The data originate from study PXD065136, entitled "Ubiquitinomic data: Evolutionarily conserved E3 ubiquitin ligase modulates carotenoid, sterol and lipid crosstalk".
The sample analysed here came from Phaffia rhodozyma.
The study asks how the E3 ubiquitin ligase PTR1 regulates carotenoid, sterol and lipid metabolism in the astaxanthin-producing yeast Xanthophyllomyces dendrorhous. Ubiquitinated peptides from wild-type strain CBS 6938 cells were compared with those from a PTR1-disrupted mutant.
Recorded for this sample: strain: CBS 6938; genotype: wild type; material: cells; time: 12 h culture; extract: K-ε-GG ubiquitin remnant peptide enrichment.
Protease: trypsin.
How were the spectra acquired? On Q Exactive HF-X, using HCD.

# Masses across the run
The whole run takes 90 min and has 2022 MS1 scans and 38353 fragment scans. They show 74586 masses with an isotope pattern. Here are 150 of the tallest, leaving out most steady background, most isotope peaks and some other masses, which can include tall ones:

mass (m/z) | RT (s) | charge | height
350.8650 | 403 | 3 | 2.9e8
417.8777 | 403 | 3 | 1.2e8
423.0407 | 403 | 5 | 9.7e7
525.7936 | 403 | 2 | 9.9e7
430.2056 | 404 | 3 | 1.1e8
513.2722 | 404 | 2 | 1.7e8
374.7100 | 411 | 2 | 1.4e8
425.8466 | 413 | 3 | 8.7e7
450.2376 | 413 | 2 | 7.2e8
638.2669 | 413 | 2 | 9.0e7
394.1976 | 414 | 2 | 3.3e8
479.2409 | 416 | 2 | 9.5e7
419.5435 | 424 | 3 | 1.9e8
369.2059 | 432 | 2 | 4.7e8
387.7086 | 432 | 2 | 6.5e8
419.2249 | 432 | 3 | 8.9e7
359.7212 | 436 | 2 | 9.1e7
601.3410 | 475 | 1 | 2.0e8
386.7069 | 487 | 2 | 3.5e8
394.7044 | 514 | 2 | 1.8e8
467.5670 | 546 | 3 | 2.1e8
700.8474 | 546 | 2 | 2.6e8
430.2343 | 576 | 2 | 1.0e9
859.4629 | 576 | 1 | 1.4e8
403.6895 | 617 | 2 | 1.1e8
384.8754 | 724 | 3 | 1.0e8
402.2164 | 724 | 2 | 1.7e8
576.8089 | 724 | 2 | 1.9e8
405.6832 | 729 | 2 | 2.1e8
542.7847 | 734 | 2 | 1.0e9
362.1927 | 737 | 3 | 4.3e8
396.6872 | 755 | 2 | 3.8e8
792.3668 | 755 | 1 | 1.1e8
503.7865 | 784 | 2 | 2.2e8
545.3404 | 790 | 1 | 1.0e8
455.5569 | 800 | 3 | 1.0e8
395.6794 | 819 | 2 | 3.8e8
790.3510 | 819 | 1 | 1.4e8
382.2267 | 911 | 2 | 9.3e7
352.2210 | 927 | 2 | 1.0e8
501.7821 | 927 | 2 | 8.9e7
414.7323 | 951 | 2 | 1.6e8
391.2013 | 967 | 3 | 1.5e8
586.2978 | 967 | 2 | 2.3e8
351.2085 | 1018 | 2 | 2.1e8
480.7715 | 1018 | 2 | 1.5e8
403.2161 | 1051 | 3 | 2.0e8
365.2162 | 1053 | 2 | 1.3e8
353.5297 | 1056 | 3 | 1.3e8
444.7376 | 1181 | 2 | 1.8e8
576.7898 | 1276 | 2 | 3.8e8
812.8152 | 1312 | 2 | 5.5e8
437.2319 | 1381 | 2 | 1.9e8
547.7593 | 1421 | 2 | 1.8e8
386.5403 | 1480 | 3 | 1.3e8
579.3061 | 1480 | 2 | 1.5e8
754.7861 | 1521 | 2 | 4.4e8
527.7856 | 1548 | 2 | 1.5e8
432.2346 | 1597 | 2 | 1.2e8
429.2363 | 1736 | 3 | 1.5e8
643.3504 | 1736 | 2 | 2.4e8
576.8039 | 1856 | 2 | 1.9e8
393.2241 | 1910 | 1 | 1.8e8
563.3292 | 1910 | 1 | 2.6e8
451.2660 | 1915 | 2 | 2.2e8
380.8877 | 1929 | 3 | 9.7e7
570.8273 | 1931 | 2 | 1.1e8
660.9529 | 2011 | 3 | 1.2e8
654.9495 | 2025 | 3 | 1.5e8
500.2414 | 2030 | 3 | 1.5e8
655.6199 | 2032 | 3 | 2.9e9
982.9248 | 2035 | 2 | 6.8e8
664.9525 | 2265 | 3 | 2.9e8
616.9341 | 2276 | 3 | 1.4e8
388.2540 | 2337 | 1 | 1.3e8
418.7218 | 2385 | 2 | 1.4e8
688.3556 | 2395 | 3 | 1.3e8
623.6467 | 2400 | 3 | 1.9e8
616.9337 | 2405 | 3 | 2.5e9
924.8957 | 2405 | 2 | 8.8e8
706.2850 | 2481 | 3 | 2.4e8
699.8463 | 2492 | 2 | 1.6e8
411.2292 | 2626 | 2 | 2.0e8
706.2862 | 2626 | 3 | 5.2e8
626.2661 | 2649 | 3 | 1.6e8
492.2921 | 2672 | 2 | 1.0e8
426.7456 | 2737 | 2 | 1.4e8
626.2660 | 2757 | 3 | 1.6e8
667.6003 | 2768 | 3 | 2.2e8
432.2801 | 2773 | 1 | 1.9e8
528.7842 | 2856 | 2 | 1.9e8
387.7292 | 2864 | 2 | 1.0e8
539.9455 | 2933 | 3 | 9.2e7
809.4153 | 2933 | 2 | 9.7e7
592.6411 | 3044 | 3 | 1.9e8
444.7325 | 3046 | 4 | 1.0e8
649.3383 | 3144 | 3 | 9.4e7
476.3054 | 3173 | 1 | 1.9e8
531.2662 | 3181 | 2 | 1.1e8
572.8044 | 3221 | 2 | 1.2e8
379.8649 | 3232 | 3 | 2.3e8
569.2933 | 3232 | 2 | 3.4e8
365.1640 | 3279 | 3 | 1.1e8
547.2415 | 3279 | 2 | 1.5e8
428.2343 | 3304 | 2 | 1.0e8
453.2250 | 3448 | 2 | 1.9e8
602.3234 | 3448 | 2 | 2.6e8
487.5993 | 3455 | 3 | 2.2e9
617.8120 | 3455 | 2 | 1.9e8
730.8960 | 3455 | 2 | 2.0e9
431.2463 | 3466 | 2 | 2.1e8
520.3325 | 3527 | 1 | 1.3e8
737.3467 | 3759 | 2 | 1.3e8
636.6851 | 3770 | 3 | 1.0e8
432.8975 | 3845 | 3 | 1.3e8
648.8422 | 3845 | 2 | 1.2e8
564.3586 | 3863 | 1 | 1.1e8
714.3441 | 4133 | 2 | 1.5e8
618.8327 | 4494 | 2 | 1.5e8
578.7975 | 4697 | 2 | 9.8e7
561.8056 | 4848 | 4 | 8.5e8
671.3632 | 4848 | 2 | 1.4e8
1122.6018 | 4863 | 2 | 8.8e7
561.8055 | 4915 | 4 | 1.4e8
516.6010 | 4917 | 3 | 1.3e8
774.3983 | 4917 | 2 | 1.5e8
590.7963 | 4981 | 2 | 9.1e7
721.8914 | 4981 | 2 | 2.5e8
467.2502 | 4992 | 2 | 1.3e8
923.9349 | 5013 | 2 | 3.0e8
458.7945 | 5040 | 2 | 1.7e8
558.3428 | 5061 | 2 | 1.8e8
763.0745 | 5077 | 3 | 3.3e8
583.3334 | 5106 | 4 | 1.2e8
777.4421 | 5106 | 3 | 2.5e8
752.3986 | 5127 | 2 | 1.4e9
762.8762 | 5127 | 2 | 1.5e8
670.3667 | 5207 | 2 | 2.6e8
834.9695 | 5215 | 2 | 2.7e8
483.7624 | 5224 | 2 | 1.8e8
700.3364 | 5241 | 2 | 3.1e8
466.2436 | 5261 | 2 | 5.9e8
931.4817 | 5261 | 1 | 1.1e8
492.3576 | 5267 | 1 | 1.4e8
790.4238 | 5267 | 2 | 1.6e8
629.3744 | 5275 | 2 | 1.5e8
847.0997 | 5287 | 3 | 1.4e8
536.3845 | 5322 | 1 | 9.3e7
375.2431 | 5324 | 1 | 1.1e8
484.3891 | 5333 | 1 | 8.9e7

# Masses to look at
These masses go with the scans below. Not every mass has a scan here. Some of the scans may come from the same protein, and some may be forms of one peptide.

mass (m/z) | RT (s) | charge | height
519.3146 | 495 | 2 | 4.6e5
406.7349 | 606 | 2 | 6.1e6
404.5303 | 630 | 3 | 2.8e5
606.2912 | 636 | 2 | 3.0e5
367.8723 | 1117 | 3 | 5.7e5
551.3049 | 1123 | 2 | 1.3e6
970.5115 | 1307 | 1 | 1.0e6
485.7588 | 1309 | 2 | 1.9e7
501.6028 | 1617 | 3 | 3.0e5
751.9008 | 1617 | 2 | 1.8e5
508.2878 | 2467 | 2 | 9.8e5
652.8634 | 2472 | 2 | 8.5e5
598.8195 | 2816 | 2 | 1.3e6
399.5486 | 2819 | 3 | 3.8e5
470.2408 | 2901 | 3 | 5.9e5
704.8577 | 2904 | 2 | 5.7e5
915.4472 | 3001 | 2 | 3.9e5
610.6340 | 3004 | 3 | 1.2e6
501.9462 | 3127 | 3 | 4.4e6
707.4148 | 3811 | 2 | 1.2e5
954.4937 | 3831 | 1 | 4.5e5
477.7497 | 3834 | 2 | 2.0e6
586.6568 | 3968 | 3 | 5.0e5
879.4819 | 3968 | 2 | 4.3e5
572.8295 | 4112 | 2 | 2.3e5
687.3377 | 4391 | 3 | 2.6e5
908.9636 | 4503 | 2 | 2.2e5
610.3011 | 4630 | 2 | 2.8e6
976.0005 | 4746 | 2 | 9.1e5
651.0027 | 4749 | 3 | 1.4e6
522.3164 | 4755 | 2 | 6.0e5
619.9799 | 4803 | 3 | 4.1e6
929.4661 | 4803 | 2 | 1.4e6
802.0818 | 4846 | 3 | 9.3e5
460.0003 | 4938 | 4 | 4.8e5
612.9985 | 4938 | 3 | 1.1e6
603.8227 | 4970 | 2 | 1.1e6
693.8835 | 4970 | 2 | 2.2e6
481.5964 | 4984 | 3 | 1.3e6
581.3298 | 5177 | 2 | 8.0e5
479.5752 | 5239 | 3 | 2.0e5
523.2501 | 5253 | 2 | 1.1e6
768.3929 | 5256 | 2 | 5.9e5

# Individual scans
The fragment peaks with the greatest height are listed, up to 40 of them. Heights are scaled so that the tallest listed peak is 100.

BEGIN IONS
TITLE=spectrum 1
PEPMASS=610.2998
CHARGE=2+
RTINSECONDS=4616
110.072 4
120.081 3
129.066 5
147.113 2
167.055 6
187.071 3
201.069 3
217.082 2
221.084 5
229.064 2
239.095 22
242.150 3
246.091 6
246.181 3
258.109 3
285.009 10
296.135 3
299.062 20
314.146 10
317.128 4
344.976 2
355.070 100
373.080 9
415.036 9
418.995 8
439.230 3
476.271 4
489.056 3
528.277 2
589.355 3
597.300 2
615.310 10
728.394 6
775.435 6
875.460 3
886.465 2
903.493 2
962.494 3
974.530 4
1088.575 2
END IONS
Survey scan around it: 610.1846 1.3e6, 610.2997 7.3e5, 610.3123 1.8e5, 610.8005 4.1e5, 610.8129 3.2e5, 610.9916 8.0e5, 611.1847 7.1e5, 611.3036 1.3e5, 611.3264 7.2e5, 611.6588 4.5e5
Best hit: AGESFLSTLHSA 99%
Source protein: 60s ribosomal protein l4 l1 l2 (A0A0F7SLF2, Phaffia rhodozyma)
Fragment annotation: 314.146 -> y3 | 615.310 -> y6 | 728.394 -> y7 | 129.066 -> b2 | 110.072 -> immonium H | 258.109 -> b3 | 962.494 -> y9 | 120.081 -> immonium F | 875.460 -> y8 | 296.135 -> y3-18 | 528.277 -> y5 | 597.300 -> y6-18

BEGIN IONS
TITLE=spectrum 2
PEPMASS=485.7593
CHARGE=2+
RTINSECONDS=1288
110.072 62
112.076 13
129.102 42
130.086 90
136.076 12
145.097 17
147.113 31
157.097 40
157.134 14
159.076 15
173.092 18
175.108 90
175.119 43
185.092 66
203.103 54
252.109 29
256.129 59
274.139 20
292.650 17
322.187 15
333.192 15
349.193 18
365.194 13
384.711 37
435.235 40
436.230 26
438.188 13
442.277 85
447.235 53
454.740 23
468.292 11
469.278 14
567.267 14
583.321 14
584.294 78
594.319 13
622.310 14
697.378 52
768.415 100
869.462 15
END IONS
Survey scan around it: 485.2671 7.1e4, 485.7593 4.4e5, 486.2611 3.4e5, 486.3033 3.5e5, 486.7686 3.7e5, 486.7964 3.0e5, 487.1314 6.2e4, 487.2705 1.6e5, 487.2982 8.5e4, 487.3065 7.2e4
Best hit: TTALHNWK 99%
Source protein: Ubc-like protein (A0A0F7SX58, Phaffia rhodozyma)
Fragment annotation: 768.415 -> y6 | 130.086 -> y1-17 | 175.108 -> a2 | 584.294 -> y4 | 185.092 -> b2-18 | 110.072 -> immonium H | 256.129 -> b3-18 | 203.103 -> b2 | 447.235 -> y3 | 697.378 -> y5 | 129.102 -> y1-18 | 435.235 -> y7^2 | 384.711 -> y6^2 | 147.113 -> y1 | 252.109 -> int(HN) | 436.230 -> int(ALHN) | 274.139 -> b3 | 173.092 -> int(TA) | 349.193 -> y5^2 | 292.650 -> y4^2 | 145.097 -> int(TA-28) | 333.192 -> y2 | 869.462 -> y7 | 322.187 -> int(ALH) | 567.267 -> y4-17 | 438.188 -> int(HNW) | 365.194 -> int(LHN)

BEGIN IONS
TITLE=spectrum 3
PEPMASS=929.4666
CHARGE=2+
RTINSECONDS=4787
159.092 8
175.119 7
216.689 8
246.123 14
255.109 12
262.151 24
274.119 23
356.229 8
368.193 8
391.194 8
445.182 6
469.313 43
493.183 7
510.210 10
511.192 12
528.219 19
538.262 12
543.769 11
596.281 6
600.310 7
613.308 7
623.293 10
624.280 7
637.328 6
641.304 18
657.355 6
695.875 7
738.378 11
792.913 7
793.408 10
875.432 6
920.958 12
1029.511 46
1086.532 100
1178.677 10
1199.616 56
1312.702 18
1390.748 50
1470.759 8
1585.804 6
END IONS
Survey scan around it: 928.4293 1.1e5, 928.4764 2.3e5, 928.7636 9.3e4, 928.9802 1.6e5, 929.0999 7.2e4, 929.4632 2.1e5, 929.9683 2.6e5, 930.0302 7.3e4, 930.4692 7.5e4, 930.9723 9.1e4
Best hit: SWNGTIIGPGHTVFESR 99%
Source protein: Ubc-like protein (A0A0F7SX58, Phaffia rhodozyma)
Fragment annotation: 1086.532 -> y10 | 1199.616 -> y11 | 1029.511 -> y9 | 262.151 -> y2 | 274.119 -> b2 | 528.219 -> b5-18 | 641.304 -> b6-18 | 1312.702 -> y12 | 246.123 -> a2 | 538.262 -> y4 | 920.958 -> parent-17^2 | 738.378 -> y6 | 543.769 -> y10^2 | 793.408 -> y15^2+i | 391.194 -> y3 | 1470.759 -> y14 | 159.092 -> immonium W | 600.310 -> y11^2 | 792.913 -> y15^2 | 175.119 -> y1 | 445.182 -> b4 | 637.328 -> y5 | 875.432 -> y7

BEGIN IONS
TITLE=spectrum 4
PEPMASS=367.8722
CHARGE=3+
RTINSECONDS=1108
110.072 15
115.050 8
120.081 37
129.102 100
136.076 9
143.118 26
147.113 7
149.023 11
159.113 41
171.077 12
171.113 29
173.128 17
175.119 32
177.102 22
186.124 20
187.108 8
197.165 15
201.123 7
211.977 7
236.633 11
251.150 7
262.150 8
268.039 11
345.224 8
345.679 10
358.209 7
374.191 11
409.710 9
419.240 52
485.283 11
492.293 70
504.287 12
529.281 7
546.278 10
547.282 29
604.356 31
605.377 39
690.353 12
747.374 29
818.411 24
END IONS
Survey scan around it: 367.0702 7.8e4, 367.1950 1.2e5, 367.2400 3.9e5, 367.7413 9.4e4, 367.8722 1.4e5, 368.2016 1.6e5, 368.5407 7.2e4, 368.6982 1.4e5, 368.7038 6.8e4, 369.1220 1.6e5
Best hit: LGLAGGEK[+114.0429]SR 99%
Source protein: ADP-ribosylation factor-like protein 1 (A0A0F7SFW1, Phaffia rhodozyma)
Fragment annotation: 175.119 -> y1 | 171.113 -> b2 | 747.374 -> y6 | 143.118 -> a2 | 818.411 -> y7 | 690.353 -> y5 | 504.287 -> y3 | 374.191 -> y6^2 | 345.679 -> y5^2 | 409.710 -> y7^2 | 262.150 -> y2

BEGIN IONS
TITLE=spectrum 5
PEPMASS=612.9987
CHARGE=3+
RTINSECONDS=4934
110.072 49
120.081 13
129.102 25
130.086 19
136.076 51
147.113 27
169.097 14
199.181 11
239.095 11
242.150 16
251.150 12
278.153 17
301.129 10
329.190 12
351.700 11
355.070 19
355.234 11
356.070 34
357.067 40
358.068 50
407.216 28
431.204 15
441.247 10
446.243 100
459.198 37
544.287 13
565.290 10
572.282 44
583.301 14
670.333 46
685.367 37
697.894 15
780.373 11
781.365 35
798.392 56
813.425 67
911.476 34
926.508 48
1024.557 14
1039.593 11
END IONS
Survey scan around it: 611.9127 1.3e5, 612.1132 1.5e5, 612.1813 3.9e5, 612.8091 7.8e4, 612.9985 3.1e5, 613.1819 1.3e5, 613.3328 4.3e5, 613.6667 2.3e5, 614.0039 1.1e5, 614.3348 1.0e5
Best hit: ASYHILQLLQSHPAMK 99%
Source protein: CAATT-binding transcription factor/60S ribosomal subunit biogenesis protein (A0A0F7SGL5, Phaffia rhodozyma)
Fragment annotation: 446.243 -> y4 | 813.425 -> b7 | 798.392 -> y7 | 136.076 -> immonium Y | 110.072 -> immonium H | 926.508 -> b8 | 670.333 -> y6 | 572.282 -> b5 | 685.367 -> b6 | 459.198 -> b4 | 781.365 -> y7-17 | 911.476 -> y8 | 407.216 -> b7^2 | 147.113 -> y1 | 129.102 -> y1-18 | 130.086 -> y1-17 | 278.153 -> y2 | 242.150 -> int(LQ) | 431.204 -> a4 | 583.301 -> y5 | 169.097 -> int(PA) | 1024.557 -> y9 | 544.287 -> a5 | 251.150 -> int(HI) | 355.234 -> int(ILQ) | 1039.593 -> b9 | 301.129 -> int(YH)

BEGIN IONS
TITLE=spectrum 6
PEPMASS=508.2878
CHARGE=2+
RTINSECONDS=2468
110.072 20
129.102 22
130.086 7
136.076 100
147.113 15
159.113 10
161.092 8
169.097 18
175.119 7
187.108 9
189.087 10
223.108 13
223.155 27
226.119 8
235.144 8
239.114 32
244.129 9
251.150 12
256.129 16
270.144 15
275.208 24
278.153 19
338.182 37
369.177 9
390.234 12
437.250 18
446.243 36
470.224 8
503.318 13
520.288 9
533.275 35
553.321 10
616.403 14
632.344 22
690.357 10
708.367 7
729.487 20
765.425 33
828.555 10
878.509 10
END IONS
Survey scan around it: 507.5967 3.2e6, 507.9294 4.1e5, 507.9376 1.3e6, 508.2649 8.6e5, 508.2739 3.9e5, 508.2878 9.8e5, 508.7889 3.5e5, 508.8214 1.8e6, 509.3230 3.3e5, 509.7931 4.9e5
Best hit: HIYLSNLR 90%
Source protein: Malate dehydrogenase (A0A0F7STG3, Phaffia rhodozyma)
Fragment annotation: 136.076 -> immonium Y | 765.425 -> y6 | 223.155 -> a2 | 110.072 -> immonium H | 251.150 -> b2 | 878.509 -> y7 | 175.119 -> y1
Likely also present: TPAEAINGTYIDKK/3 at m/z 507.60, with 147.113 -> y1 | 270.144 -> b3 | 275.208 -> y2 | 390.234 -> y3 | 470.224 -> b5 | 503.318 -> y4

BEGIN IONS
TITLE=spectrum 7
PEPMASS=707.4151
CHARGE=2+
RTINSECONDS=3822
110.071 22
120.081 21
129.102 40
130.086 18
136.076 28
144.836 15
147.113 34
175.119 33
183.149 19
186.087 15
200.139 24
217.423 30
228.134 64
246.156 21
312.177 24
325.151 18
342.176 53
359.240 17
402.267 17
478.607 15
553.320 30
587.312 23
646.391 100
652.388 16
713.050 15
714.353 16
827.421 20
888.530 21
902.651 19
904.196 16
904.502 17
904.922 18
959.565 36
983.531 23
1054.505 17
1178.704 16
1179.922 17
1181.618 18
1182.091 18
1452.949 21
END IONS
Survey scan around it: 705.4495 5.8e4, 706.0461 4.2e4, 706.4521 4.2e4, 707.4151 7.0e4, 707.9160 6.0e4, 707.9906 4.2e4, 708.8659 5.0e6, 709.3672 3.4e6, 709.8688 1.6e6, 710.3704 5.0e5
Best hit: INNLAK[+114.0429]PFALAK 99%
Source protein: Ceramide glucosyltransferase (A0A0F7SHC4, Phaffia rhodozyma)
Fragment annotation: 646.391 -> y6 | 228.134 -> b2 | 342.176 -> b3 | 129.102 -> y1-18 | 959.565 -> y8 | 147.113 -> y1 | 200.139 -> a2 | 888.530 -> y7 | 120.081 -> immonium F | 130.086 -> y1-17 | 325.151 -> b3-17 | 402.267 -> y4

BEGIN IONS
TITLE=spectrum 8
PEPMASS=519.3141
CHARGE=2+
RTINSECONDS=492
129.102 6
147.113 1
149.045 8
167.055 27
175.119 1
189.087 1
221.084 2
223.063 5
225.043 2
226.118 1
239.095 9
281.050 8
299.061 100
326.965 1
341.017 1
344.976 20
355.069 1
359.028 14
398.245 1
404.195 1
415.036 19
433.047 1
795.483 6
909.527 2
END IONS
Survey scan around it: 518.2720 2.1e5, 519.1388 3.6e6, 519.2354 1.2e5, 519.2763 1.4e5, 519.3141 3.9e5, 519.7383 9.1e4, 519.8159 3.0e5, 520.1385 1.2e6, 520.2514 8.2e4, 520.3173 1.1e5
Best hit: KNPLRNPAK 90%
Source protein: 60s ribosomal protein l4 l1 l2 (A0A0F7SLF2, Phaffia rhodozyma)
Fragment annotation: 129.102 -> y1-18 | 795.483 -> y7 | 909.527 -> y8 | 226.118 -> b2-17 | 398.245 -> y7^2 | 147.113 -> y1

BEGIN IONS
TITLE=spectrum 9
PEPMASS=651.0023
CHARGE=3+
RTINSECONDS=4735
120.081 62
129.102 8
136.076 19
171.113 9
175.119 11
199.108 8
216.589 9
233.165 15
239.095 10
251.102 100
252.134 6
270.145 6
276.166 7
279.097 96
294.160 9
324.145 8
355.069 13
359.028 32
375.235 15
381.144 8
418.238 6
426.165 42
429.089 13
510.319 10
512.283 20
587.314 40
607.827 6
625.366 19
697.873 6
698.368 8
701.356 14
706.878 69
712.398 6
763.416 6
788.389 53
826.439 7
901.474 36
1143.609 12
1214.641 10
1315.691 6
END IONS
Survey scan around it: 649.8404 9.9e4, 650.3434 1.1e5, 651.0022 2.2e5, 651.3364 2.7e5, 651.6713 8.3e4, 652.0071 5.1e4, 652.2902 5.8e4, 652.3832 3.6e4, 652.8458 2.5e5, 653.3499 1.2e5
Best hit: DYFLPTAK[+114.0429]ISNPDVTR 99%
Source protein: 60s ribosomal protein l4 l1 l2 (A0A0F7SLF2, Phaffia rhodozyma)
Fragment annotation: 251.102 -> a2 | 279.097 -> b2 | 706.878 -> y12^2 | 120.081 -> immonium F | 788.389 -> y7 | 426.165 -> b3 | 587.314 -> y5 | 901.474 -> y8 | 512.283 -> int(PTAK[+114.0429]) | 625.366 -> int(PTAK[+114.0429]I) | 136.076 -> immonium Y | 375.235 -> y3 | 701.356 -> y6 | 1143.609 -> y9 | 175.119 -> y1 | 1214.641 -> y10 | 294.160 -> y5^2 | 171.113 -> int(PT-28) | 199.108 -> int(PT) | 698.368 -> y12-17^2 | 276.166 -> y2 | 252.134 -> int(PTA-18) | 607.827 -> y10^2 | 270.145 -> int(PTA) | 763.416 -> y13^2 | 712.398 -> int(PTAK[+114.0429]IS) | 697.873 -> y12-18^2 | 1315.691 -> y11

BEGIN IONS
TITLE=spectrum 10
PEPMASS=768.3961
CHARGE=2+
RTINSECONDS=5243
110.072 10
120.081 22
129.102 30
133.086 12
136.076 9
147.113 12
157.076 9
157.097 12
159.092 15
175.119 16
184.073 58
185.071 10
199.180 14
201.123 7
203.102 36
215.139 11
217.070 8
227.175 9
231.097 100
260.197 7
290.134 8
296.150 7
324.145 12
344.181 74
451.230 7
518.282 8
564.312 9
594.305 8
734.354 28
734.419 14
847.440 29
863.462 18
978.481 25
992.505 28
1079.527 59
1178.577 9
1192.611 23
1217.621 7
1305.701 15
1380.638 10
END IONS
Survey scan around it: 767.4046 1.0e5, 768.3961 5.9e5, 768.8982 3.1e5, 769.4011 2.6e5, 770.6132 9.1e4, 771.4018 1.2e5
Best hit: TELLTMLSEEELK 99%
Source protein: ADP-ribosylation factor-like protein 1 (A0A0F7SFW1, Phaffia rhodozyma)
Fragment annotation: 231.097 -> b2 | 344.181 -> b3 | 1079.527 -> y9 | 203.102 -> a2 | 129.102 -> y1-18 | 847.440 -> y7 | 734.354 -> y6 | 978.481 -> y8 | 1192.611 -> y10 | 1305.701 -> y11 | 199.180 -> int(LL-28) | 147.113 -> y1 | 215.139 -> int(LT) | 227.175 -> int(LL) | 518.282 -> y4 | 201.123 -> int(LS) | 260.197 -> y2

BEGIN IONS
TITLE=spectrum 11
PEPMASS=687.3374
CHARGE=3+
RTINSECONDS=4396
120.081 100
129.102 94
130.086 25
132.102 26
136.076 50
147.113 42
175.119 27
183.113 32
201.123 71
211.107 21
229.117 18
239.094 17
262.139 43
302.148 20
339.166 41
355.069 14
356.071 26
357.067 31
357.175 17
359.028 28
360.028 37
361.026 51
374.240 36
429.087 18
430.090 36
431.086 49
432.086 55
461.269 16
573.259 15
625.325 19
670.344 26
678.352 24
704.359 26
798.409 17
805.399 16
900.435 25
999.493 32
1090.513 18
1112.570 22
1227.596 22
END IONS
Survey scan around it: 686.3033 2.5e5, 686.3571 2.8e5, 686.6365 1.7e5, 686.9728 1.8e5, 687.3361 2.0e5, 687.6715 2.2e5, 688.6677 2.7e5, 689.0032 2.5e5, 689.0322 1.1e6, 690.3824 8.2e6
Best hit: EVQYKPAYEFTGADSK[+114.0429]L 90%
Source protein: Malate dehydrogenase (A0A0F7STG3, Phaffia rhodozyma)
Fragment annotation: 120.081 -> immonium F | 201.123 -> a2 | 136.076 -> immonium Y | 339.166 -> b3-18 | 374.240 -> y2 | 704.359 -> y6 | 132.102 -> y1 | 211.107 -> b2-18 | 229.117 -> b2 | 1090.513 -> b9-18 | 357.175 -> b3 | 798.409 -> b7-18 | 805.399 -> y7 | 461.269 -> y3

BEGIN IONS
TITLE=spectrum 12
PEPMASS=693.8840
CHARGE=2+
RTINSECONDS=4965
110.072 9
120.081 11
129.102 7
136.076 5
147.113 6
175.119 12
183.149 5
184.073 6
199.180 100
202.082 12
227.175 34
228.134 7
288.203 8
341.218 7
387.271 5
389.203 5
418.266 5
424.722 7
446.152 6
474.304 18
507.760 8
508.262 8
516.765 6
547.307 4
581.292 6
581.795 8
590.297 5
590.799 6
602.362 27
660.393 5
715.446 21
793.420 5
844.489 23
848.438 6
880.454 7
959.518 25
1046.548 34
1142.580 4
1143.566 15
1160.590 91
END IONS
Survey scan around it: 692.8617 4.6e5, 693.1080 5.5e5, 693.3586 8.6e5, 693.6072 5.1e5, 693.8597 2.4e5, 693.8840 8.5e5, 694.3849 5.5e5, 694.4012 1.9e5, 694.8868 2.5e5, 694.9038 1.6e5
Best hit: LINSDEIQSVLR 99%
Source protein: 60s ribosomal protein l4 l1 l2 (A0A0F7SLF2, Phaffia rhodozyma)
Fragment annotation: 199.180 -> a2 | 1160.590 -> y10 | 1046.548 -> y9 | 227.175 -> b2 | 602.362 -> y5 | 959.518 -> y8 | 844.489 -> y7 | 715.446 -> y6 | 474.304 -> y4 | 1143.566 -> y10-17 | 175.119 -> y1 | 202.082 -> int(NS) | 288.203 -> y2 | 341.218 -> b3 | 228.134 -> int(IN) | 446.152 -> int(NSDE) | 184.073 -> int(NS-18) | 387.271 -> y3 | 1142.580 -> y10-18

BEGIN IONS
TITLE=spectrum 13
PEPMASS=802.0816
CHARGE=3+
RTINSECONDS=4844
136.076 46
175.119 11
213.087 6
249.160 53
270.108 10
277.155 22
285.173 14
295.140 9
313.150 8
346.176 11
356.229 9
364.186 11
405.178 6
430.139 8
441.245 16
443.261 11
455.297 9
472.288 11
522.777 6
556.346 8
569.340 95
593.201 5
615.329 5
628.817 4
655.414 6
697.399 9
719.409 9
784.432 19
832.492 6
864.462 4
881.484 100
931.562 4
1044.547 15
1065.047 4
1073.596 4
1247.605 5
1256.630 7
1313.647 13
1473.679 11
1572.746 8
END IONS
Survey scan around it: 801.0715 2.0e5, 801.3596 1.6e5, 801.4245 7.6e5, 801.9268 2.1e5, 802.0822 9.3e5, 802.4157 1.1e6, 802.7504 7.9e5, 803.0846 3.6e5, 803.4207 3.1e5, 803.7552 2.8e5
Best hit: IYSLK[+114.0429]IVC[+57.0215]GPDYPSQPPTVR 99%
Source protein: Ubc-like protein (A0A0F7SX58, Phaffia rhodozyma)
Fragment annotation: 881.484 -> y8 | 569.340 -> y5 | 249.160 -> a2 | 136.076 -> immonium Y | 277.155 -> b2 | 784.432 -> y7 | 441.245 -> y8^2 | 1044.547 -> y9 | 285.173 -> y5^2 | 1313.647 -> y12 | 443.261 -> int(SLK[+114.0429]) | 175.119 -> y1 | 472.288 -> y4 | 1473.679 -> y13 | 346.176 -> b3-18 | 364.186 -> b3 | 270.108 -> int(GPD) | 719.409 -> b5 | 455.297 -> int(K[+114.0429]IV) | 295.140 -> int(PSQ-18) | 697.399 -> y6 | 356.229 -> int(LK[+114.0429]) | 1572.746 -> y14 | 430.139 -> int(C[+57.0215]GPD) | 313.150 -> int(PSQ) | 556.346 -> int(SLK[+114.0429]I) | 1256.630 -> y11 | 522.777 -> y9^2 | 832.492 -> b6 | 213.087 -> int(PD) | 615.329 -> int(K[+114.0429]IVC[+57.0215]) | 628.817 -> y11^2 | 931.562 -> b7 | 864.462 -> y8-17

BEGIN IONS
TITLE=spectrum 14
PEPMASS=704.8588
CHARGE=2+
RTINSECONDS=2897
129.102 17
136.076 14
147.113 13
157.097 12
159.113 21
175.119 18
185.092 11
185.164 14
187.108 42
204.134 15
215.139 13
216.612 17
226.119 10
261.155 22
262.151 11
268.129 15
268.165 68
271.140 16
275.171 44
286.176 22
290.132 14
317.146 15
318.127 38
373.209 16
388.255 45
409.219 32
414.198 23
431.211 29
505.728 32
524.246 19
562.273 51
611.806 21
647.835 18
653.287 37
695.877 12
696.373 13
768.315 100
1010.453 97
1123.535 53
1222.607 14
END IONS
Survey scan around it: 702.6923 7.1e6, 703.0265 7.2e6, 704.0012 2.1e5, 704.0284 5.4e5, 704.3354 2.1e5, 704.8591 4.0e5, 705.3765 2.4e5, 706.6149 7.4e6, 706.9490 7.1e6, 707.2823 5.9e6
Best hit: VSVLK[+114.0429]DEDFSR 99%
Source protein: UspA (A0A0F7SSN1, Phaffia rhodozyma)
Fragment annotation: 768.315 -> y6 | 1010.453 -> y7 | 268.165 -> b3-18 | 1123.535 -> y8 | 562.273 -> y8^2 | 187.108 -> b2 | 653.287 -> y5 | 409.219 -> y3 | 505.728 -> y7^2 | 286.176 -> b3 | 611.806 -> y9^2 | 159.113 -> a2 | 524.246 -> y4 | 175.119 -> y1 | 1222.607 -> y9 | 262.151 -> y2

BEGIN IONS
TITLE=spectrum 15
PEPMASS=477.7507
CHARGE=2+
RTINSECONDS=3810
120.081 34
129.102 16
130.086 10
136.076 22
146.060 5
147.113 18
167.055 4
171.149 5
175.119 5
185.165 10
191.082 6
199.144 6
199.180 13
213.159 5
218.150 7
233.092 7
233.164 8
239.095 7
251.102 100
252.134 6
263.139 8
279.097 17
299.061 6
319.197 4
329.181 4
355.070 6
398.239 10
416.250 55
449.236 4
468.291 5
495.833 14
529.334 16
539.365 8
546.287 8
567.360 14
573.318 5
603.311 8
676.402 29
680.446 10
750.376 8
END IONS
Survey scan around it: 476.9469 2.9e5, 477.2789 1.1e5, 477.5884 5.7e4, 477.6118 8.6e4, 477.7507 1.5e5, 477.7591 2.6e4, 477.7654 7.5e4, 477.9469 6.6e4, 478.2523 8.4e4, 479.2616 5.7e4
Relative to scan 9, the neutral mass is about 996.50 Da lighter. Shared peaks include that scan's b2. Moved by the same mass: scan 9's y9 to 147.113 (y1 here), y10 to 218.150 (y2 here), y11 to 319.197 (y3 here).
Best hit: DYFLPTAK 99%
Source protein: 60s ribosomal protein l4 l1 l2 (A0A0F7SLF2, Phaffia rhodozyma)
Fragment annotation: 251.102 -> a2 | 416.250 -> y4 | 120.081 -> immonium F | 676.402 -> y6 | 136.076 -> immonium Y | 147.113 -> y1 | 279.097 -> b2 | 529.334 -> y5 | 129.102 -> y1-18 | 130.086 -> y1-17 | 398.239 -> y4-18 | 218.150 -> y2 | 319.197 -> y3

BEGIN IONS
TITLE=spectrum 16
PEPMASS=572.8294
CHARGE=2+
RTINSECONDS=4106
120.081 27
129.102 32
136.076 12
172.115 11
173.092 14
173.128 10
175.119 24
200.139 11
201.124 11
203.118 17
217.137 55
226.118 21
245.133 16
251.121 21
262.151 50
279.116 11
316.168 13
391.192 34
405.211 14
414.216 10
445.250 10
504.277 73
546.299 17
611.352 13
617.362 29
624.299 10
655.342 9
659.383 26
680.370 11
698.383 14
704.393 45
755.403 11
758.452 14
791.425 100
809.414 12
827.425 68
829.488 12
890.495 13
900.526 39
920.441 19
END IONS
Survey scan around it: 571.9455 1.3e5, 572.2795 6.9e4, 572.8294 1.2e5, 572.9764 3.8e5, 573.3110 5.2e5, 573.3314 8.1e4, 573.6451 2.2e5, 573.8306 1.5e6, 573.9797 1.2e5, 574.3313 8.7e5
Best hit: MIAAVLTGVNR 99%
Source protein: CAATT-binding transcription factor/60S ribosomal subunit biogenesis protein (A0A0F7SGL5, Phaffia rhodozyma)
Fragment annotation: 217.137 -> a2 | 900.526 -> y9 | 659.383 -> y6 | 175.119 -> y1 | 546.299 -> y5 | 245.133 -> b2 | 758.452 -> y7 | 316.168 -> b3 | 829.488 -> y8 | 445.250 -> y4

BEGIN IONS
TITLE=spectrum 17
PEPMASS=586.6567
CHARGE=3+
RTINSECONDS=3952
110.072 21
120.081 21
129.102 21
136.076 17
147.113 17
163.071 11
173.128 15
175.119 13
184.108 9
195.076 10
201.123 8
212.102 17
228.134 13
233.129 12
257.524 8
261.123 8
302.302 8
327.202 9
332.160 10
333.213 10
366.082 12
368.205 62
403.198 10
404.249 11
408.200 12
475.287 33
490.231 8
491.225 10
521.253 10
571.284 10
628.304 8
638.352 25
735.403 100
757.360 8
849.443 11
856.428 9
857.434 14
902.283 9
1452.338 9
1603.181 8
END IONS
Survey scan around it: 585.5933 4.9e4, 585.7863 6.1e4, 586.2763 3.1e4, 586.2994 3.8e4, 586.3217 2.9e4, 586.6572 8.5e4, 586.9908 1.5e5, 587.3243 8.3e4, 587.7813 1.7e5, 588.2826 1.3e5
Best hit: NPAK[+114.0429]LASLNPYAASVK 99%
Source protein: 60s ribosomal protein l4 l1 l2 (A0A0F7SLF2, Phaffia rhodozyma)
Fragment annotation: 735.403 -> y7 | 368.205 -> y7^2 | 475.287 -> y5 | 129.102 -> y1-18 | 212.102 -> b2 | 147.113 -> y1 | 136.076 -> immonium Y | 173.128 -> int(SL-28) | 228.134 -> int(LN) | 233.129 -> int(PY-28) | 404.249 -> y4 | 849.443 -> y8 | 332.160 -> int(PYA) | 333.213 -> y3 | 403.198 -> int(PYAA) | 195.076 -> b2-17 | 184.108 -> a2 | 201.123 -> int(SL) | 261.123 -> int(PY) | 490.231 -> int(PYAAS)

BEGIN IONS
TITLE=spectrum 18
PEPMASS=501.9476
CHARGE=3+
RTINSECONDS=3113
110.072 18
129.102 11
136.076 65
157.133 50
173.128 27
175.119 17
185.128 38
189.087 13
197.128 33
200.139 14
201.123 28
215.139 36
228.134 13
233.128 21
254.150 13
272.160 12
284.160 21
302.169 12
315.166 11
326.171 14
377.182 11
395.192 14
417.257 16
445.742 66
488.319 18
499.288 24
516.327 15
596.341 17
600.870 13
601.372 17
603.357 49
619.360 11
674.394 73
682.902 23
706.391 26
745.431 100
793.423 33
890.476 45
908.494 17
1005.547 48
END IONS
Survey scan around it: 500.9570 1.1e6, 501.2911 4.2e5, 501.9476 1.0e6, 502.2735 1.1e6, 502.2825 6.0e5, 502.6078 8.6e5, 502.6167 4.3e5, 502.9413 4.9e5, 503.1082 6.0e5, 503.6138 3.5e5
Best hit: LASLNPYAASVK[+114.0429]R 99%
Source protein: 60s ribosomal protein l4 l1 l2 (A0A0F7SLF2, Phaffia rhodozyma)
Fragment annotation: 745.431 -> y6 | 674.394 -> y5 | 445.742 -> y7-18^2 | 136.076 -> immonium Y | 157.133 -> a2 | 603.357 -> y4 | 1005.547 -> y8 | 890.476 -> y7-18 | 185.128 -> b2 | 201.123 -> int(SL) | 173.128 -> int(SL-28) | 499.288 -> b5 | 175.119 -> y1 | 908.494 -> y7 | 596.341 -> b6 | 417.257 -> y2 | 516.327 -> y3 | 200.139 -> int(LN-28) | 228.134 -> int(LN) | 254.150 -> b3-18 | 272.160 -> b3 | 315.166 -> int(SLN)

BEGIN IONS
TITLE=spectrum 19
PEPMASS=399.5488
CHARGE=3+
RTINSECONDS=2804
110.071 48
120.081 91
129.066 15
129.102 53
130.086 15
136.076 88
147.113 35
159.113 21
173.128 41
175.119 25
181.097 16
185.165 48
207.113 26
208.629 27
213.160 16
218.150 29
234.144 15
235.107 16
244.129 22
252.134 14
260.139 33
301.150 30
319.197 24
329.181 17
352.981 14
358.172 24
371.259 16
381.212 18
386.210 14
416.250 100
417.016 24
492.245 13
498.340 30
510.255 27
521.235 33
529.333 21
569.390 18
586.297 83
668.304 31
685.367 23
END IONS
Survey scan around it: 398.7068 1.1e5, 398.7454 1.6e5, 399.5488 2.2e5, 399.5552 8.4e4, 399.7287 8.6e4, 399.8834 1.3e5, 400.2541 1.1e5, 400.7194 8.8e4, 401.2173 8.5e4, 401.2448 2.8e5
Compared with scan 15, the neutral mass is about 242.14 Da heavier. The peaks in common include that scan's y1, y2, y3, y4 and y5. Shifted by that mass: that scan's b2 to 521.235 (b3 here).
Best hit: K[+114.0429]DYFLPTAK 99%
Source protein: 60s ribosomal protein l4 l1 l2 (A0A0F7SLF2, Phaffia rhodozyma)
Fragment annotation: 416.250 -> y4 | 120.081 -> immonium F | 136.076 -> immonium Y | 129.102 -> y1-18 | 147.113 -> y1 | 521.235 -> b3 | 668.304 -> b4 | 218.150 -> y2 | 208.629 -> y4^2 | 319.197 -> y3 | 358.172 -> b2 | 529.333 -> y5 | 130.086 -> y1-17

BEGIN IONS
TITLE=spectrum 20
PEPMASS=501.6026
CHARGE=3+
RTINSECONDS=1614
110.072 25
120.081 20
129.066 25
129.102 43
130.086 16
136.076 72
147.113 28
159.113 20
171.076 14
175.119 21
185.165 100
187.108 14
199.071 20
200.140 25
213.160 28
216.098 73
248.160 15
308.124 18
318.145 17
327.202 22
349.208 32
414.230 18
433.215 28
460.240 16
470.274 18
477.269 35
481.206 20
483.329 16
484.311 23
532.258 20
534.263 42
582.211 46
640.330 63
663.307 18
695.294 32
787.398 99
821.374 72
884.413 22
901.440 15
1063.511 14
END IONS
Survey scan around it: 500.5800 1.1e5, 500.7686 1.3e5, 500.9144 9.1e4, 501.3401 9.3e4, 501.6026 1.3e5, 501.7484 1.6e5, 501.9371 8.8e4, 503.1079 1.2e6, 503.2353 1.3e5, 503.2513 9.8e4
Best hit: IVNLK[+114.0429]GTETSGNR 99%
Source protein: UspA (A0A0F7SSN1, Phaffia rhodozyma)
Fragment annotation: 185.165 -> a2 | 821.374 -> y8 | 534.263 -> y5 | 433.215 -> y4 | 213.160 -> b2 | 327.202 -> b3 | 175.119 -> y1 | 532.258 -> y9^2 | 663.307 -> y6 | 470.274 -> int(NLK[+114.0429]) | 1063.511 -> y9
Likely also present: TNFYQTTK/2 at m/z 501.75, with 147.113 -> y1 | 216.098 -> b2 | 248.160 -> y2 | 349.208 -> y3 | 477.269 -> y4 | 640.330 -> y5 | 787.398 -> y6 | 901.440 -> y7

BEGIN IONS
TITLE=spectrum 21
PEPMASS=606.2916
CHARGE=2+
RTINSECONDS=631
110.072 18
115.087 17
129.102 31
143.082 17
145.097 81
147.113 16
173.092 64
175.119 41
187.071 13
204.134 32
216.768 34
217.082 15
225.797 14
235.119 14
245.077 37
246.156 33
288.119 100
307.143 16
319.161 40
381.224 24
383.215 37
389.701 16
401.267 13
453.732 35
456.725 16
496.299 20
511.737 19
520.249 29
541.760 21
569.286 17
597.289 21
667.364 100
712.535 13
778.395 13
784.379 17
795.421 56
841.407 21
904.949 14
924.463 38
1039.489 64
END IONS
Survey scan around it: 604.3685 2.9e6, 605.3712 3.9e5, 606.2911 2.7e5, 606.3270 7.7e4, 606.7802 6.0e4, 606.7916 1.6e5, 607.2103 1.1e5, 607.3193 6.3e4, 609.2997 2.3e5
Best hit: TADEQGNLHAR 99%
Source protein: CAATT-binding transcription factor/60S ribosomal subunit biogenesis protein (A0A0F7SGL5, Phaffia rhodozyma)
Fragment annotation: 288.119 -> b3 | 667.364 -> y6 | 145.097 -> a2 | 1039.489 -> y9 | 173.092 -> b2 | 795.421 -> y7 | 175.119 -> y1 | 924.463 -> y8 | 383.215 -> y3 | 245.077 -> int(DE) | 453.732 -> y8-18^2 | 246.156 -> y2 | 520.249 -> y9^2 | 597.289 -> parent-18^2 | 496.299 -> y4 | 511.737 -> y9-17^2 | 110.072 -> immonium H | 389.701 -> y7-17^2 | 217.082 -> int(DE-28) | 778.395 -> y7-17 | 187.071 -> int(AD)

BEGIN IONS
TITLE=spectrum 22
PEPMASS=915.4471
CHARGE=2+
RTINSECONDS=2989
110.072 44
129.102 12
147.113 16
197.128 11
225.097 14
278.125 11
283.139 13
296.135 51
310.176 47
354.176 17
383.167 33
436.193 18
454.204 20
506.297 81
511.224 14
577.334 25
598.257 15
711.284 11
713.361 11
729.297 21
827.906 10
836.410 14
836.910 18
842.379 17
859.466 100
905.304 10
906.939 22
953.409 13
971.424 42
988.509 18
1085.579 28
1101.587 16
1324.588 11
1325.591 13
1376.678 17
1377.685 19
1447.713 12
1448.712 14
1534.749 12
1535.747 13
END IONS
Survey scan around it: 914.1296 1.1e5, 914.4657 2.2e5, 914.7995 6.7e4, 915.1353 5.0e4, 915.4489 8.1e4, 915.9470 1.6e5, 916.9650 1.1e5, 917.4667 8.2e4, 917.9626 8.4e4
Best hit: TGHSAGSMLEPGQAPVYK 99%
Source protein: DNA-directed RNA polymerase III subunit (A0A0F7SHX5, Phaffia rhodozyma)
Fragment annotation: 859.466 -> y8 | 506.297 -> y4 | 296.135 -> b3 | 310.176 -> y2 | 110.072 -> immonium H | 971.424 -> b10 | 383.167 -> b4 | 577.334 -> y5 | 906.939 -> parent-17^2 | 729.297 -> b8 | 454.204 -> b5 | 1377.685 -> y13+i | 436.193 -> b5-18 | 836.910 -> y16^2+i | 988.509 -> y9 | 354.176 -> int(PGQA) | 1376.678 -> y13 | 842.379 -> b9 | 147.113 -> y1 | 1101.587 -> y10 | 598.257 -> b7 | 511.224 -> b6 | 836.410 -> y16^2 | 1448.712 -> y14+i | 225.097 -> int(HS) | 283.139 -> int(PGQ) | 953.409 -> b10-18 | 1535.747 -> y15+i | 1325.591 -> b14+i | 1534.749 -> y15 | 129.102 -> y1-18 | 1447.713 -> y14 | 1324.588 -> b14 | 197.128 -> int(PV) | 711.284 -> b8-18 | 278.125 -> b3-18

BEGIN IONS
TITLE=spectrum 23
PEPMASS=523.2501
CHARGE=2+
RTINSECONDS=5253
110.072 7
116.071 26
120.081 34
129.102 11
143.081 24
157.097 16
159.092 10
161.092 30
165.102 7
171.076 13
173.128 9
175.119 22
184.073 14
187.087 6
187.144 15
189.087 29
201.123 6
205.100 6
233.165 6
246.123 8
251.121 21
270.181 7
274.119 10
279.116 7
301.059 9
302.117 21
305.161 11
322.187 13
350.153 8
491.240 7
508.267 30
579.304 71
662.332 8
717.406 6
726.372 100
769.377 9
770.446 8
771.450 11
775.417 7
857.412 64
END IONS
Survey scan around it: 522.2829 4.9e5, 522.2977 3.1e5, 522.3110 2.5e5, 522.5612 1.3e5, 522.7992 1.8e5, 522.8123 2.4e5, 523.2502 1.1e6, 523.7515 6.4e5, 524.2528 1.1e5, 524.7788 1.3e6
Best hit: STMFAWFR 99%
Source protein: Ceramide glucosyltransferase (A0A0F7SHC4, Phaffia rhodozyma)
Fragment annotation: 726.372 -> y5 | 579.304 -> y4 | 857.412 -> y6 | 120.081 -> immonium F | 161.092 -> a2 | 508.267 -> y3 | 189.087 -> b2 | 175.119 -> y1 | 302.117 -> b3-18 | 251.121 -> int(MF-28) | 322.187 -> y2 | 171.076 -> b2-18 | 305.161 -> y2-17 | 159.092 -> immonium W | 350.153 -> int(MFA) | 491.240 -> y3-17 | 279.116 -> int(MF)

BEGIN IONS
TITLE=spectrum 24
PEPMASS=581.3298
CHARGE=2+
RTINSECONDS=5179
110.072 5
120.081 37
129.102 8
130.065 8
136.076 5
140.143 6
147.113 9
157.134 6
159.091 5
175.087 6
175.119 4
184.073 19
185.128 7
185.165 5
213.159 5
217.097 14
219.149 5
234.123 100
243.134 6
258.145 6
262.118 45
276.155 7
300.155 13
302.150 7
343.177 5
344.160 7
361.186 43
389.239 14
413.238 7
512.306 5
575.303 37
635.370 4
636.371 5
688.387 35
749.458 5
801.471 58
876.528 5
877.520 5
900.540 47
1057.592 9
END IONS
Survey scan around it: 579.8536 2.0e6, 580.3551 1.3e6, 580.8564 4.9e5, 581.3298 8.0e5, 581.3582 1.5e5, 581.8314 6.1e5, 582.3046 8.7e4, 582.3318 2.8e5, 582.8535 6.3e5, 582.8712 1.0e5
Best hit: NFVLLGELEK 99%
Source protein: Ubc-like protein (A0A0F7SX58, Phaffia rhodozyma)
Fragment annotation: 234.123 -> a2 | 801.471 -> y7 | 900.540 -> y8 | 262.118 -> b2 | 361.186 -> b3 | 575.303 -> y5 | 120.081 -> immonium F | 688.387 -> y6 | 389.239 -> y3 | 300.155 -> int(LGE) | 147.113 -> y1 | 129.102 -> y1-18 | 344.160 -> b3-17 | 276.155 -> y2 | 413.238 -> int(LLGE) | 258.145 -> y2-18 | 243.134 -> int(EL) | 343.177 -> b3-18 | 213.159 -> int(VL) | 185.165 -> int(VL-28)

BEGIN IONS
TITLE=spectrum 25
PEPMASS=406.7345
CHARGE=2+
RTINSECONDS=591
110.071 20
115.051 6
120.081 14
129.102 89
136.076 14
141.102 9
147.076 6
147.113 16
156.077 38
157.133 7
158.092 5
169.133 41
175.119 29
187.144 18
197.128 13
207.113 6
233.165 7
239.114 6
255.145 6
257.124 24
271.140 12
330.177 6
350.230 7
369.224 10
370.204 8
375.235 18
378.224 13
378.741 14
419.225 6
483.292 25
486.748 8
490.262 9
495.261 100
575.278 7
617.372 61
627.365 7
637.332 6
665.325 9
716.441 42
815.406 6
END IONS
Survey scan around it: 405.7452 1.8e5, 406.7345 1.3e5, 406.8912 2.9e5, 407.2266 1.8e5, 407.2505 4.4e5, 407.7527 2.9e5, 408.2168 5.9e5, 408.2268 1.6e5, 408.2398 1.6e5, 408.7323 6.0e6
Best hit: KSNPAPAK 30%; alternatively something unlisted 70%
Source protein: CAATT-binding transcription factor/60S ribosomal subunit biogenesis protein (A0A0F7SGL5, Phaffia rhodozyma), if the peptide is right
Fragment annotation: 129.102 -> y1-18 | 483.292 -> y5 | 147.113 -> y1 | 330.177 -> b3

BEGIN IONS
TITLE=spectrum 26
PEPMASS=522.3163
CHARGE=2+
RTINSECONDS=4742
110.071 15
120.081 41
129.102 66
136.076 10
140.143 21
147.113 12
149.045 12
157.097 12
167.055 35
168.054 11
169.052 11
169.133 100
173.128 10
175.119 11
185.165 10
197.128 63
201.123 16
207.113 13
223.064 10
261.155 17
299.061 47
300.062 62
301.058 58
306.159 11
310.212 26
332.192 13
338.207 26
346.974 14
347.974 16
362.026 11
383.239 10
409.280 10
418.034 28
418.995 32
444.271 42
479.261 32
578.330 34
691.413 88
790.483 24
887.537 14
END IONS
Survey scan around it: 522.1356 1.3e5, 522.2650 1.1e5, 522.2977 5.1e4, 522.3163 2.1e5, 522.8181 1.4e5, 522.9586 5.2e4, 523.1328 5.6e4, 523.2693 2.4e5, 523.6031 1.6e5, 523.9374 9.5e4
Best hit: GVPVLVFANK 99%
Source protein: ADP-ribosylation factor-like protein 1 (A0A0F7SFW1, Phaffia rhodozyma)
Fragment annotation: 691.413 -> y6 | 129.102 -> a2 | 444.271 -> y8^2 | 120.081 -> immonium F | 578.330 -> y5 | 479.261 -> y4 | 310.212 -> int(PVL) | 790.483 -> y7 | 261.155 -> y2 | 887.537 -> y8 | 332.192 -> y3 | 147.113 -> y1 | 157.097 -> b2 | 409.280 -> int(VPVL)

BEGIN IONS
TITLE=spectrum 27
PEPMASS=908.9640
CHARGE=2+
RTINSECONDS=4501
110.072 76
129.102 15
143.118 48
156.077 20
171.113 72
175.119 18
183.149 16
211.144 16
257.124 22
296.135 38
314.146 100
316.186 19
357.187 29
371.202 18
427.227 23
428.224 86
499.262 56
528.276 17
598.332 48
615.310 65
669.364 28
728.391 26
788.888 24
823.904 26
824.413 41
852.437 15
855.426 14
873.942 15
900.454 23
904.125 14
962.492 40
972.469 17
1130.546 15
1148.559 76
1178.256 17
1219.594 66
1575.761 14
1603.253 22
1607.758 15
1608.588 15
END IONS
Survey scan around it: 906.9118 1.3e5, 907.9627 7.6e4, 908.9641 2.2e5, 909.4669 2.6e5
Relative to scan 1, this peptide measures about 597.33 Da heavier. The peaks in common include scan 1's y3, y5, y6, y7 and y9. Moved by the same mass: scan 1's b3 to 855.426 (b9 here).
Best hit: AVAGGK[+114.0429]AGESFLSTLHSA 99%
Source protein: 60s ribosomal protein l4 l1 l2 (A0A0F7SLF2, Phaffia rhodozyma)
Fragment annotation: 314.146 -> y3 | 428.224 -> b9^2 | 110.072 -> immonium H | 1148.559 -> y11 | 171.113 -> b2 | 1219.594 -> y12 | 615.310 -> y6 | 598.332 -> b6 | 143.118 -> a2 | 962.492 -> y9 | 296.135 -> y3-18 | 357.187 -> int(GGK[+114.0429]) | 669.364 -> b7 | 823.904 -> y16^2 | 728.391 -> y7 | 427.227 -> y4 | 900.454 -> parent-17^2 | 371.202 -> int(GK[+114.0429]A) | 528.276 -> y5 | 1130.546 -> y11-18 | 855.426 -> b9 | 1575.761 -> y15

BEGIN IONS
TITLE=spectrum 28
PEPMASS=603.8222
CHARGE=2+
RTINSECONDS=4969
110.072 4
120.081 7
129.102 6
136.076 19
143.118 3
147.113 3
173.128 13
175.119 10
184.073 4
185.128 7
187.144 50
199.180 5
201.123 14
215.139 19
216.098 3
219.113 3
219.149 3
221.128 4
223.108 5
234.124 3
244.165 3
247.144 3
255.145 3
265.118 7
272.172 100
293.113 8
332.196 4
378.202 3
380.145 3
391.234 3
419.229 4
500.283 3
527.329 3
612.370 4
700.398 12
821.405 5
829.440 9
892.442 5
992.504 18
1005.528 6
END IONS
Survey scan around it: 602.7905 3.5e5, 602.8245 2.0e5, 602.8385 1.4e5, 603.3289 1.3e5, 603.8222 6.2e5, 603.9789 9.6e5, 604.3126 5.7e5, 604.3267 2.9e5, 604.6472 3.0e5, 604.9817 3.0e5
Best hit: TLYESLLDPR 99%
Source protein: CAATT-binding transcription factor/60S ribosomal subunit biogenesis protein (A0A0F7SGL5, Phaffia rhodozyma)
Fragment annotation: 272.172 -> y2 | 187.144 -> a2 | 136.076 -> immonium Y | 215.139 -> b2 | 992.504 -> y8 | 201.123 -> int(SL) | 173.128 -> int(SL-28) | 700.398 -> y6 | 175.119 -> y1 | 829.440 -> y7 | 293.113 -> int(YE) | 265.118 -> int(YE-28) | 500.283 -> y4 | 255.145 -> y2-17 | 378.202 -> b3 | 380.145 -> int(YES)

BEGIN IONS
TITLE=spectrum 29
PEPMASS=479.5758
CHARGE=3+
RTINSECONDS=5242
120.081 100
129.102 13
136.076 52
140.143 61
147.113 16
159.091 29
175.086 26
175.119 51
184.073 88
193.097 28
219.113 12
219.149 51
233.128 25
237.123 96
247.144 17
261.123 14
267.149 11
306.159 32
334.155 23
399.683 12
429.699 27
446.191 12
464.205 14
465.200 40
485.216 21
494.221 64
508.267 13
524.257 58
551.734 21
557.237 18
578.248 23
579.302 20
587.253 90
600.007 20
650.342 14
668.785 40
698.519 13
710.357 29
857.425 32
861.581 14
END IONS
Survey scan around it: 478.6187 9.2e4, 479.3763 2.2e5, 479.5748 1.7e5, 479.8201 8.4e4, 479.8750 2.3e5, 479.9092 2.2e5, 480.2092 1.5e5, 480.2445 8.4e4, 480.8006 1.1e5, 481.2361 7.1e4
Best hit: VFFWFSVPHDR 85%; alternatively something unlisted 15%
Source protein: STE12 (A0A0F7SUR6, Phaffia rhodozyma)
Fragment annotation: 120.081 -> immonium F | 524.257 -> y4 | 219.149 -> a2 | 175.119 -> y1 | 857.425 -> y7 | 159.091 -> immonium W | 710.357 -> y6 | 247.144 -> b2

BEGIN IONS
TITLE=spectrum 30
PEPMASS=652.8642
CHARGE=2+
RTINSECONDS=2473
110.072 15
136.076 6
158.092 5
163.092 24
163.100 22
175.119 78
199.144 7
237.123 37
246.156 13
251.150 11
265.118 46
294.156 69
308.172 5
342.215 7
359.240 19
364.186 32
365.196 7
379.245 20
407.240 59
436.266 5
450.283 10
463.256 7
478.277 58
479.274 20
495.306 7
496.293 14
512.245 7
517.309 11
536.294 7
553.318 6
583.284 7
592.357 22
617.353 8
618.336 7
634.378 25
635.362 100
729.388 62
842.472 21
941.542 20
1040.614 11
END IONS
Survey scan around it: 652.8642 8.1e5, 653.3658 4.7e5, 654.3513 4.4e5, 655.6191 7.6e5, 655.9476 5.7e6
Best hit: TYVVLPDGK[+114.0429]AK 85%; alternatively TYVVLPDGKAK[+114.0429] 10%
Too few site-determining ions to place the modification firmly.
Source protein: Ceramide glucosyltransferase (A0A0F7SHC4, Phaffia rhodozyma)
Fragment annotation (best match): 729.388 -> y6 | 265.118 -> b2 | 237.123 -> a2 | 364.186 -> b3 | 842.472 -> y7 | 941.542 -> y8 | 1040.614 -> y9 | 517.309 -> y4 | 583.284 -> int(PDGK[+114.0429]A) | 365.196 -> y6^2 | 463.256 -> b4 | 512.245 -> int(PDGK[+114.0429]) | 136.076 -> immonium Y

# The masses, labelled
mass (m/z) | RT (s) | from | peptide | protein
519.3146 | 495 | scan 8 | KNPLRNPAK | 60s ribosomal protein l4 l1 l2 (A0A0F7SLF2)
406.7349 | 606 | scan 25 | KSNPAPAK (only a guess) | CAATT-binding transcription factor/60S ribosomal subunit biogenesis protein (A0A0F7SGL5), if the peptide is right
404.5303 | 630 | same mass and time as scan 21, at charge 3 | TADEQGNLHAR | CAATT-binding transcription factor/60S ribosomal subunit biogenesis protein (A0A0F7SGL5)
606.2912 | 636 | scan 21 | TADEQGNLHAR | CAATT-binding transcription factor/60S ribosomal subunit biogenesis protein (A0A0F7SGL5)
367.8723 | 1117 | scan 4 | LGLAGGEK[+114.0429]SR | ADP-ribosylation factor-like protein 1 (A0A0F7SFW1)
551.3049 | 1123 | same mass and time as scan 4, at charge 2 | LGLAGGEK[+114.0429]SR | ADP-ribosylation factor-like protein 1 (A0A0F7SFW1)
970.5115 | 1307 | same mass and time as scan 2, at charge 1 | TTALHNWK | Ubc-like protein (A0A0F7SX58)
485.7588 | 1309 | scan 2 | TTALHNWK | Ubc-like protein (A0A0F7SX58)
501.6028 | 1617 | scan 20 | IVNLK[+114.0429]GTETSGNR | UspA (A0A0F7SSN1)
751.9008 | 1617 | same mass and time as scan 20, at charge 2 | IVNLK[+114.0429]GTETSGNR | UspA (A0A0F7SSN1)
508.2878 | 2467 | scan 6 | HIYLSNLR | Malate dehydrogenase (A0A0F7STG3)
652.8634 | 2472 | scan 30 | TYVVLPDGK[+114.0429]AK (site uncertain) | Ceramide glucosyltransferase (A0A0F7SHC4)
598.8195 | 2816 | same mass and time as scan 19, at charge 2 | K[+114.0429]DYFLPTAK | 60s ribosomal protein l4 l1 l2 (A0A0F7SLF2)
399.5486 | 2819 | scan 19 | K[+114.0429]DYFLPTAK | 60s ribosomal protein l4 l1 l2 (A0A0F7SLF2)
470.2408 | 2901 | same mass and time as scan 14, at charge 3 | VSVLK[+114.0429]DEDFSR | UspA (A0A0F7SSN1)
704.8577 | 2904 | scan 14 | VSVLK[+114.0429]DEDFSR | UspA (A0A0F7SSN1)
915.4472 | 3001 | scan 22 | TGHSAGSMLEPGQAPVYK | DNA-directed RNA polymerase III subunit (A0A0F7SHX5)
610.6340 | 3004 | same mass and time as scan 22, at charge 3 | TGHSAGSMLEPGQAPVYK | DNA-directed RNA polymerase III subunit (A0A0F7SHX5)
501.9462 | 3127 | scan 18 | LASLNPYAASVK[+114.0429]R | 60s ribosomal protein l4 l1 l2 (A0A0F7SLF2)
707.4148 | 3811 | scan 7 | INNLAK[+114.0429]PFALAK | Ceramide glucosyltransferase (A0A0F7SHC4)
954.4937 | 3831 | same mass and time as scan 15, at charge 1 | DYFLPTAK | 60s ribosomal protein l4 l1 l2 (A0A0F7SLF2)
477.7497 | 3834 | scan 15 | DYFLPTAK | 60s ribosomal protein l4 l1 l2 (A0A0F7SLF2)
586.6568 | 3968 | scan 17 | NPAK[+114.0429]LASLNPYAASVK | 60s ribosomal protein l4 l1 l2 (A0A0F7SLF2)
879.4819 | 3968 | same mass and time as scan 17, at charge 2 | NPAK[+114.0429]LASLNPYAASVK | 60s ribosomal protein l4 l1 l2 (A0A0F7SLF2)
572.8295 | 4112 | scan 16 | MIAAVLTGVNR | CAATT-binding transcription factor/60S ribosomal subunit biogenesis protein (A0A0F7SGL5)
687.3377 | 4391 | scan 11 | EVQYKPAYEFTGADSK[+114.0429]L | Malate dehydrogenase (A0A0F7STG3)
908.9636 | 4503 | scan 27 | AVAGGK[+114.0429]AGESFLSTLHSA | 60s ribosomal protein l4 l1 l2 (A0A0F7SLF2)
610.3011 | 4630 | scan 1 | AGESFLSTLHSA | 60s ribosomal protein l4 l1 l2 (A0A0F7SLF2)
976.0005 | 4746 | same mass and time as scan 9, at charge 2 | DYFLPTAK[+114.0429]ISNPDVTR | 60s ribosomal protein l4 l1 l2 (A0A0F7SLF2)
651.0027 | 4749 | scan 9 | DYFLPTAK[+114.0429]ISNPDVTR | 60s ribosomal protein l4 l1 l2 (A0A0F7SLF2)
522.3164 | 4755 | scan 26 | GVPVLVFANK | ADP-ribosylation factor-like protein 1 (A0A0F7SFW1)
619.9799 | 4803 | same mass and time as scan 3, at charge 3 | SWNGTIIGPGHTVFESR | Ubc-like protein (A0A0F7SX58)
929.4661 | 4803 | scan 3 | SWNGTIIGPGHTVFESR | Ubc-like protein (A0A0F7SX58)
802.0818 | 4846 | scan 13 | IYSLK[+114.0429]IVC[+57.0215]GPDYPSQPPTVR | Ubc-like protein (A0A0F7SX58)
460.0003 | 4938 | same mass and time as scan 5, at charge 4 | ASYHILQLLQSHPAMK | CAATT-binding transcription factor/60S ribosomal subunit biogenesis protein (A0A0F7SGL5)
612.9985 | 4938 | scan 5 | ASYHILQLLQSHPAMK | CAATT-binding transcription factor/60S ribosomal subunit biogenesis protein (A0A0F7SGL5)
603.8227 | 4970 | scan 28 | TLYESLLDPR | CAATT-binding transcription factor/60S ribosomal subunit biogenesis protein (A0A0F7SGL5)
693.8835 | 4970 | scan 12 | LINSDEIQSVLR | 60s ribosomal protein l4 l1 l2 (A0A0F7SLF2)
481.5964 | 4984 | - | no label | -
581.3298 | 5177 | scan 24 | NFVLLGELEK | Ubc-like protein (A0A0F7SX58)
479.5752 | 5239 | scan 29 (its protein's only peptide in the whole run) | VFFWFSVPHDR | STE12 (A0A0F7SUR6) (rests on one peptide)
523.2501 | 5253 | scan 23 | STMFAWFR | Ceramide glucosyltransferase (A0A0F7SHC4)
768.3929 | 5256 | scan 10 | TELLTMLSEEELK | ADP-ribosylation factor-like protein 1 (A0A0F7SFW1)

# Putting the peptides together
- Scans 1, 8, 9, 12, 15, 17, 18, 19 and 27: 9 peptides of 60s ribosomal protein l4 l1 l2 (A0A0F7SLF2, Phaffia rhodozyma). These scans cover residues 273-301, 316-337 and 356-373 of its 373 residues.
- Scans 2, 3, 13 and 24: 4 peptides of Ubc-like protein (A0A0F7SX58, Phaffia rhodozyma). These scans cover residues 8-17, 41-77 and 101-108 of its 142 residues.
- Scans 4, 10 and 26: 3 peptides of ADP-ribosylation factor-like protein 1 (A0A0F7SFW1, Phaffia rhodozyma). These scans cover residues 111-133 and 149-158 of its 187 residues.
- Scans 5, 16, 21 and 28: 4 peptides of CAATT-binding transcription factor/60S ribosomal subunit biogenesis protein (A0A0F7SGL5, Phaffia rhodozyma). These scans cover residues 421-436, 486-496, 593-603 and 658-667 of its 1133 residues. Scan 25 may belong here too.
- Scans 6 and 11: 2 peptides of Malate dehydrogenase (A0A0F7STG3, Phaffia rhodozyma). These scans cover residues 144-151 and 625-641 of its 641 residues.
- Scans 7, 23 and 30: 3 peptides of Ceramide glucosyltransferase (A0A0F7SHC4, Phaffia rhodozyma). These scans cover residues 169-180, 520-530 and 549-556 of its 574 residues.
- Scans 14 and 20: 2 peptides of UspA (A0A0F7SSN1, Phaffia rhodozyma). These scans cover residues 64-87 of its 234 residues.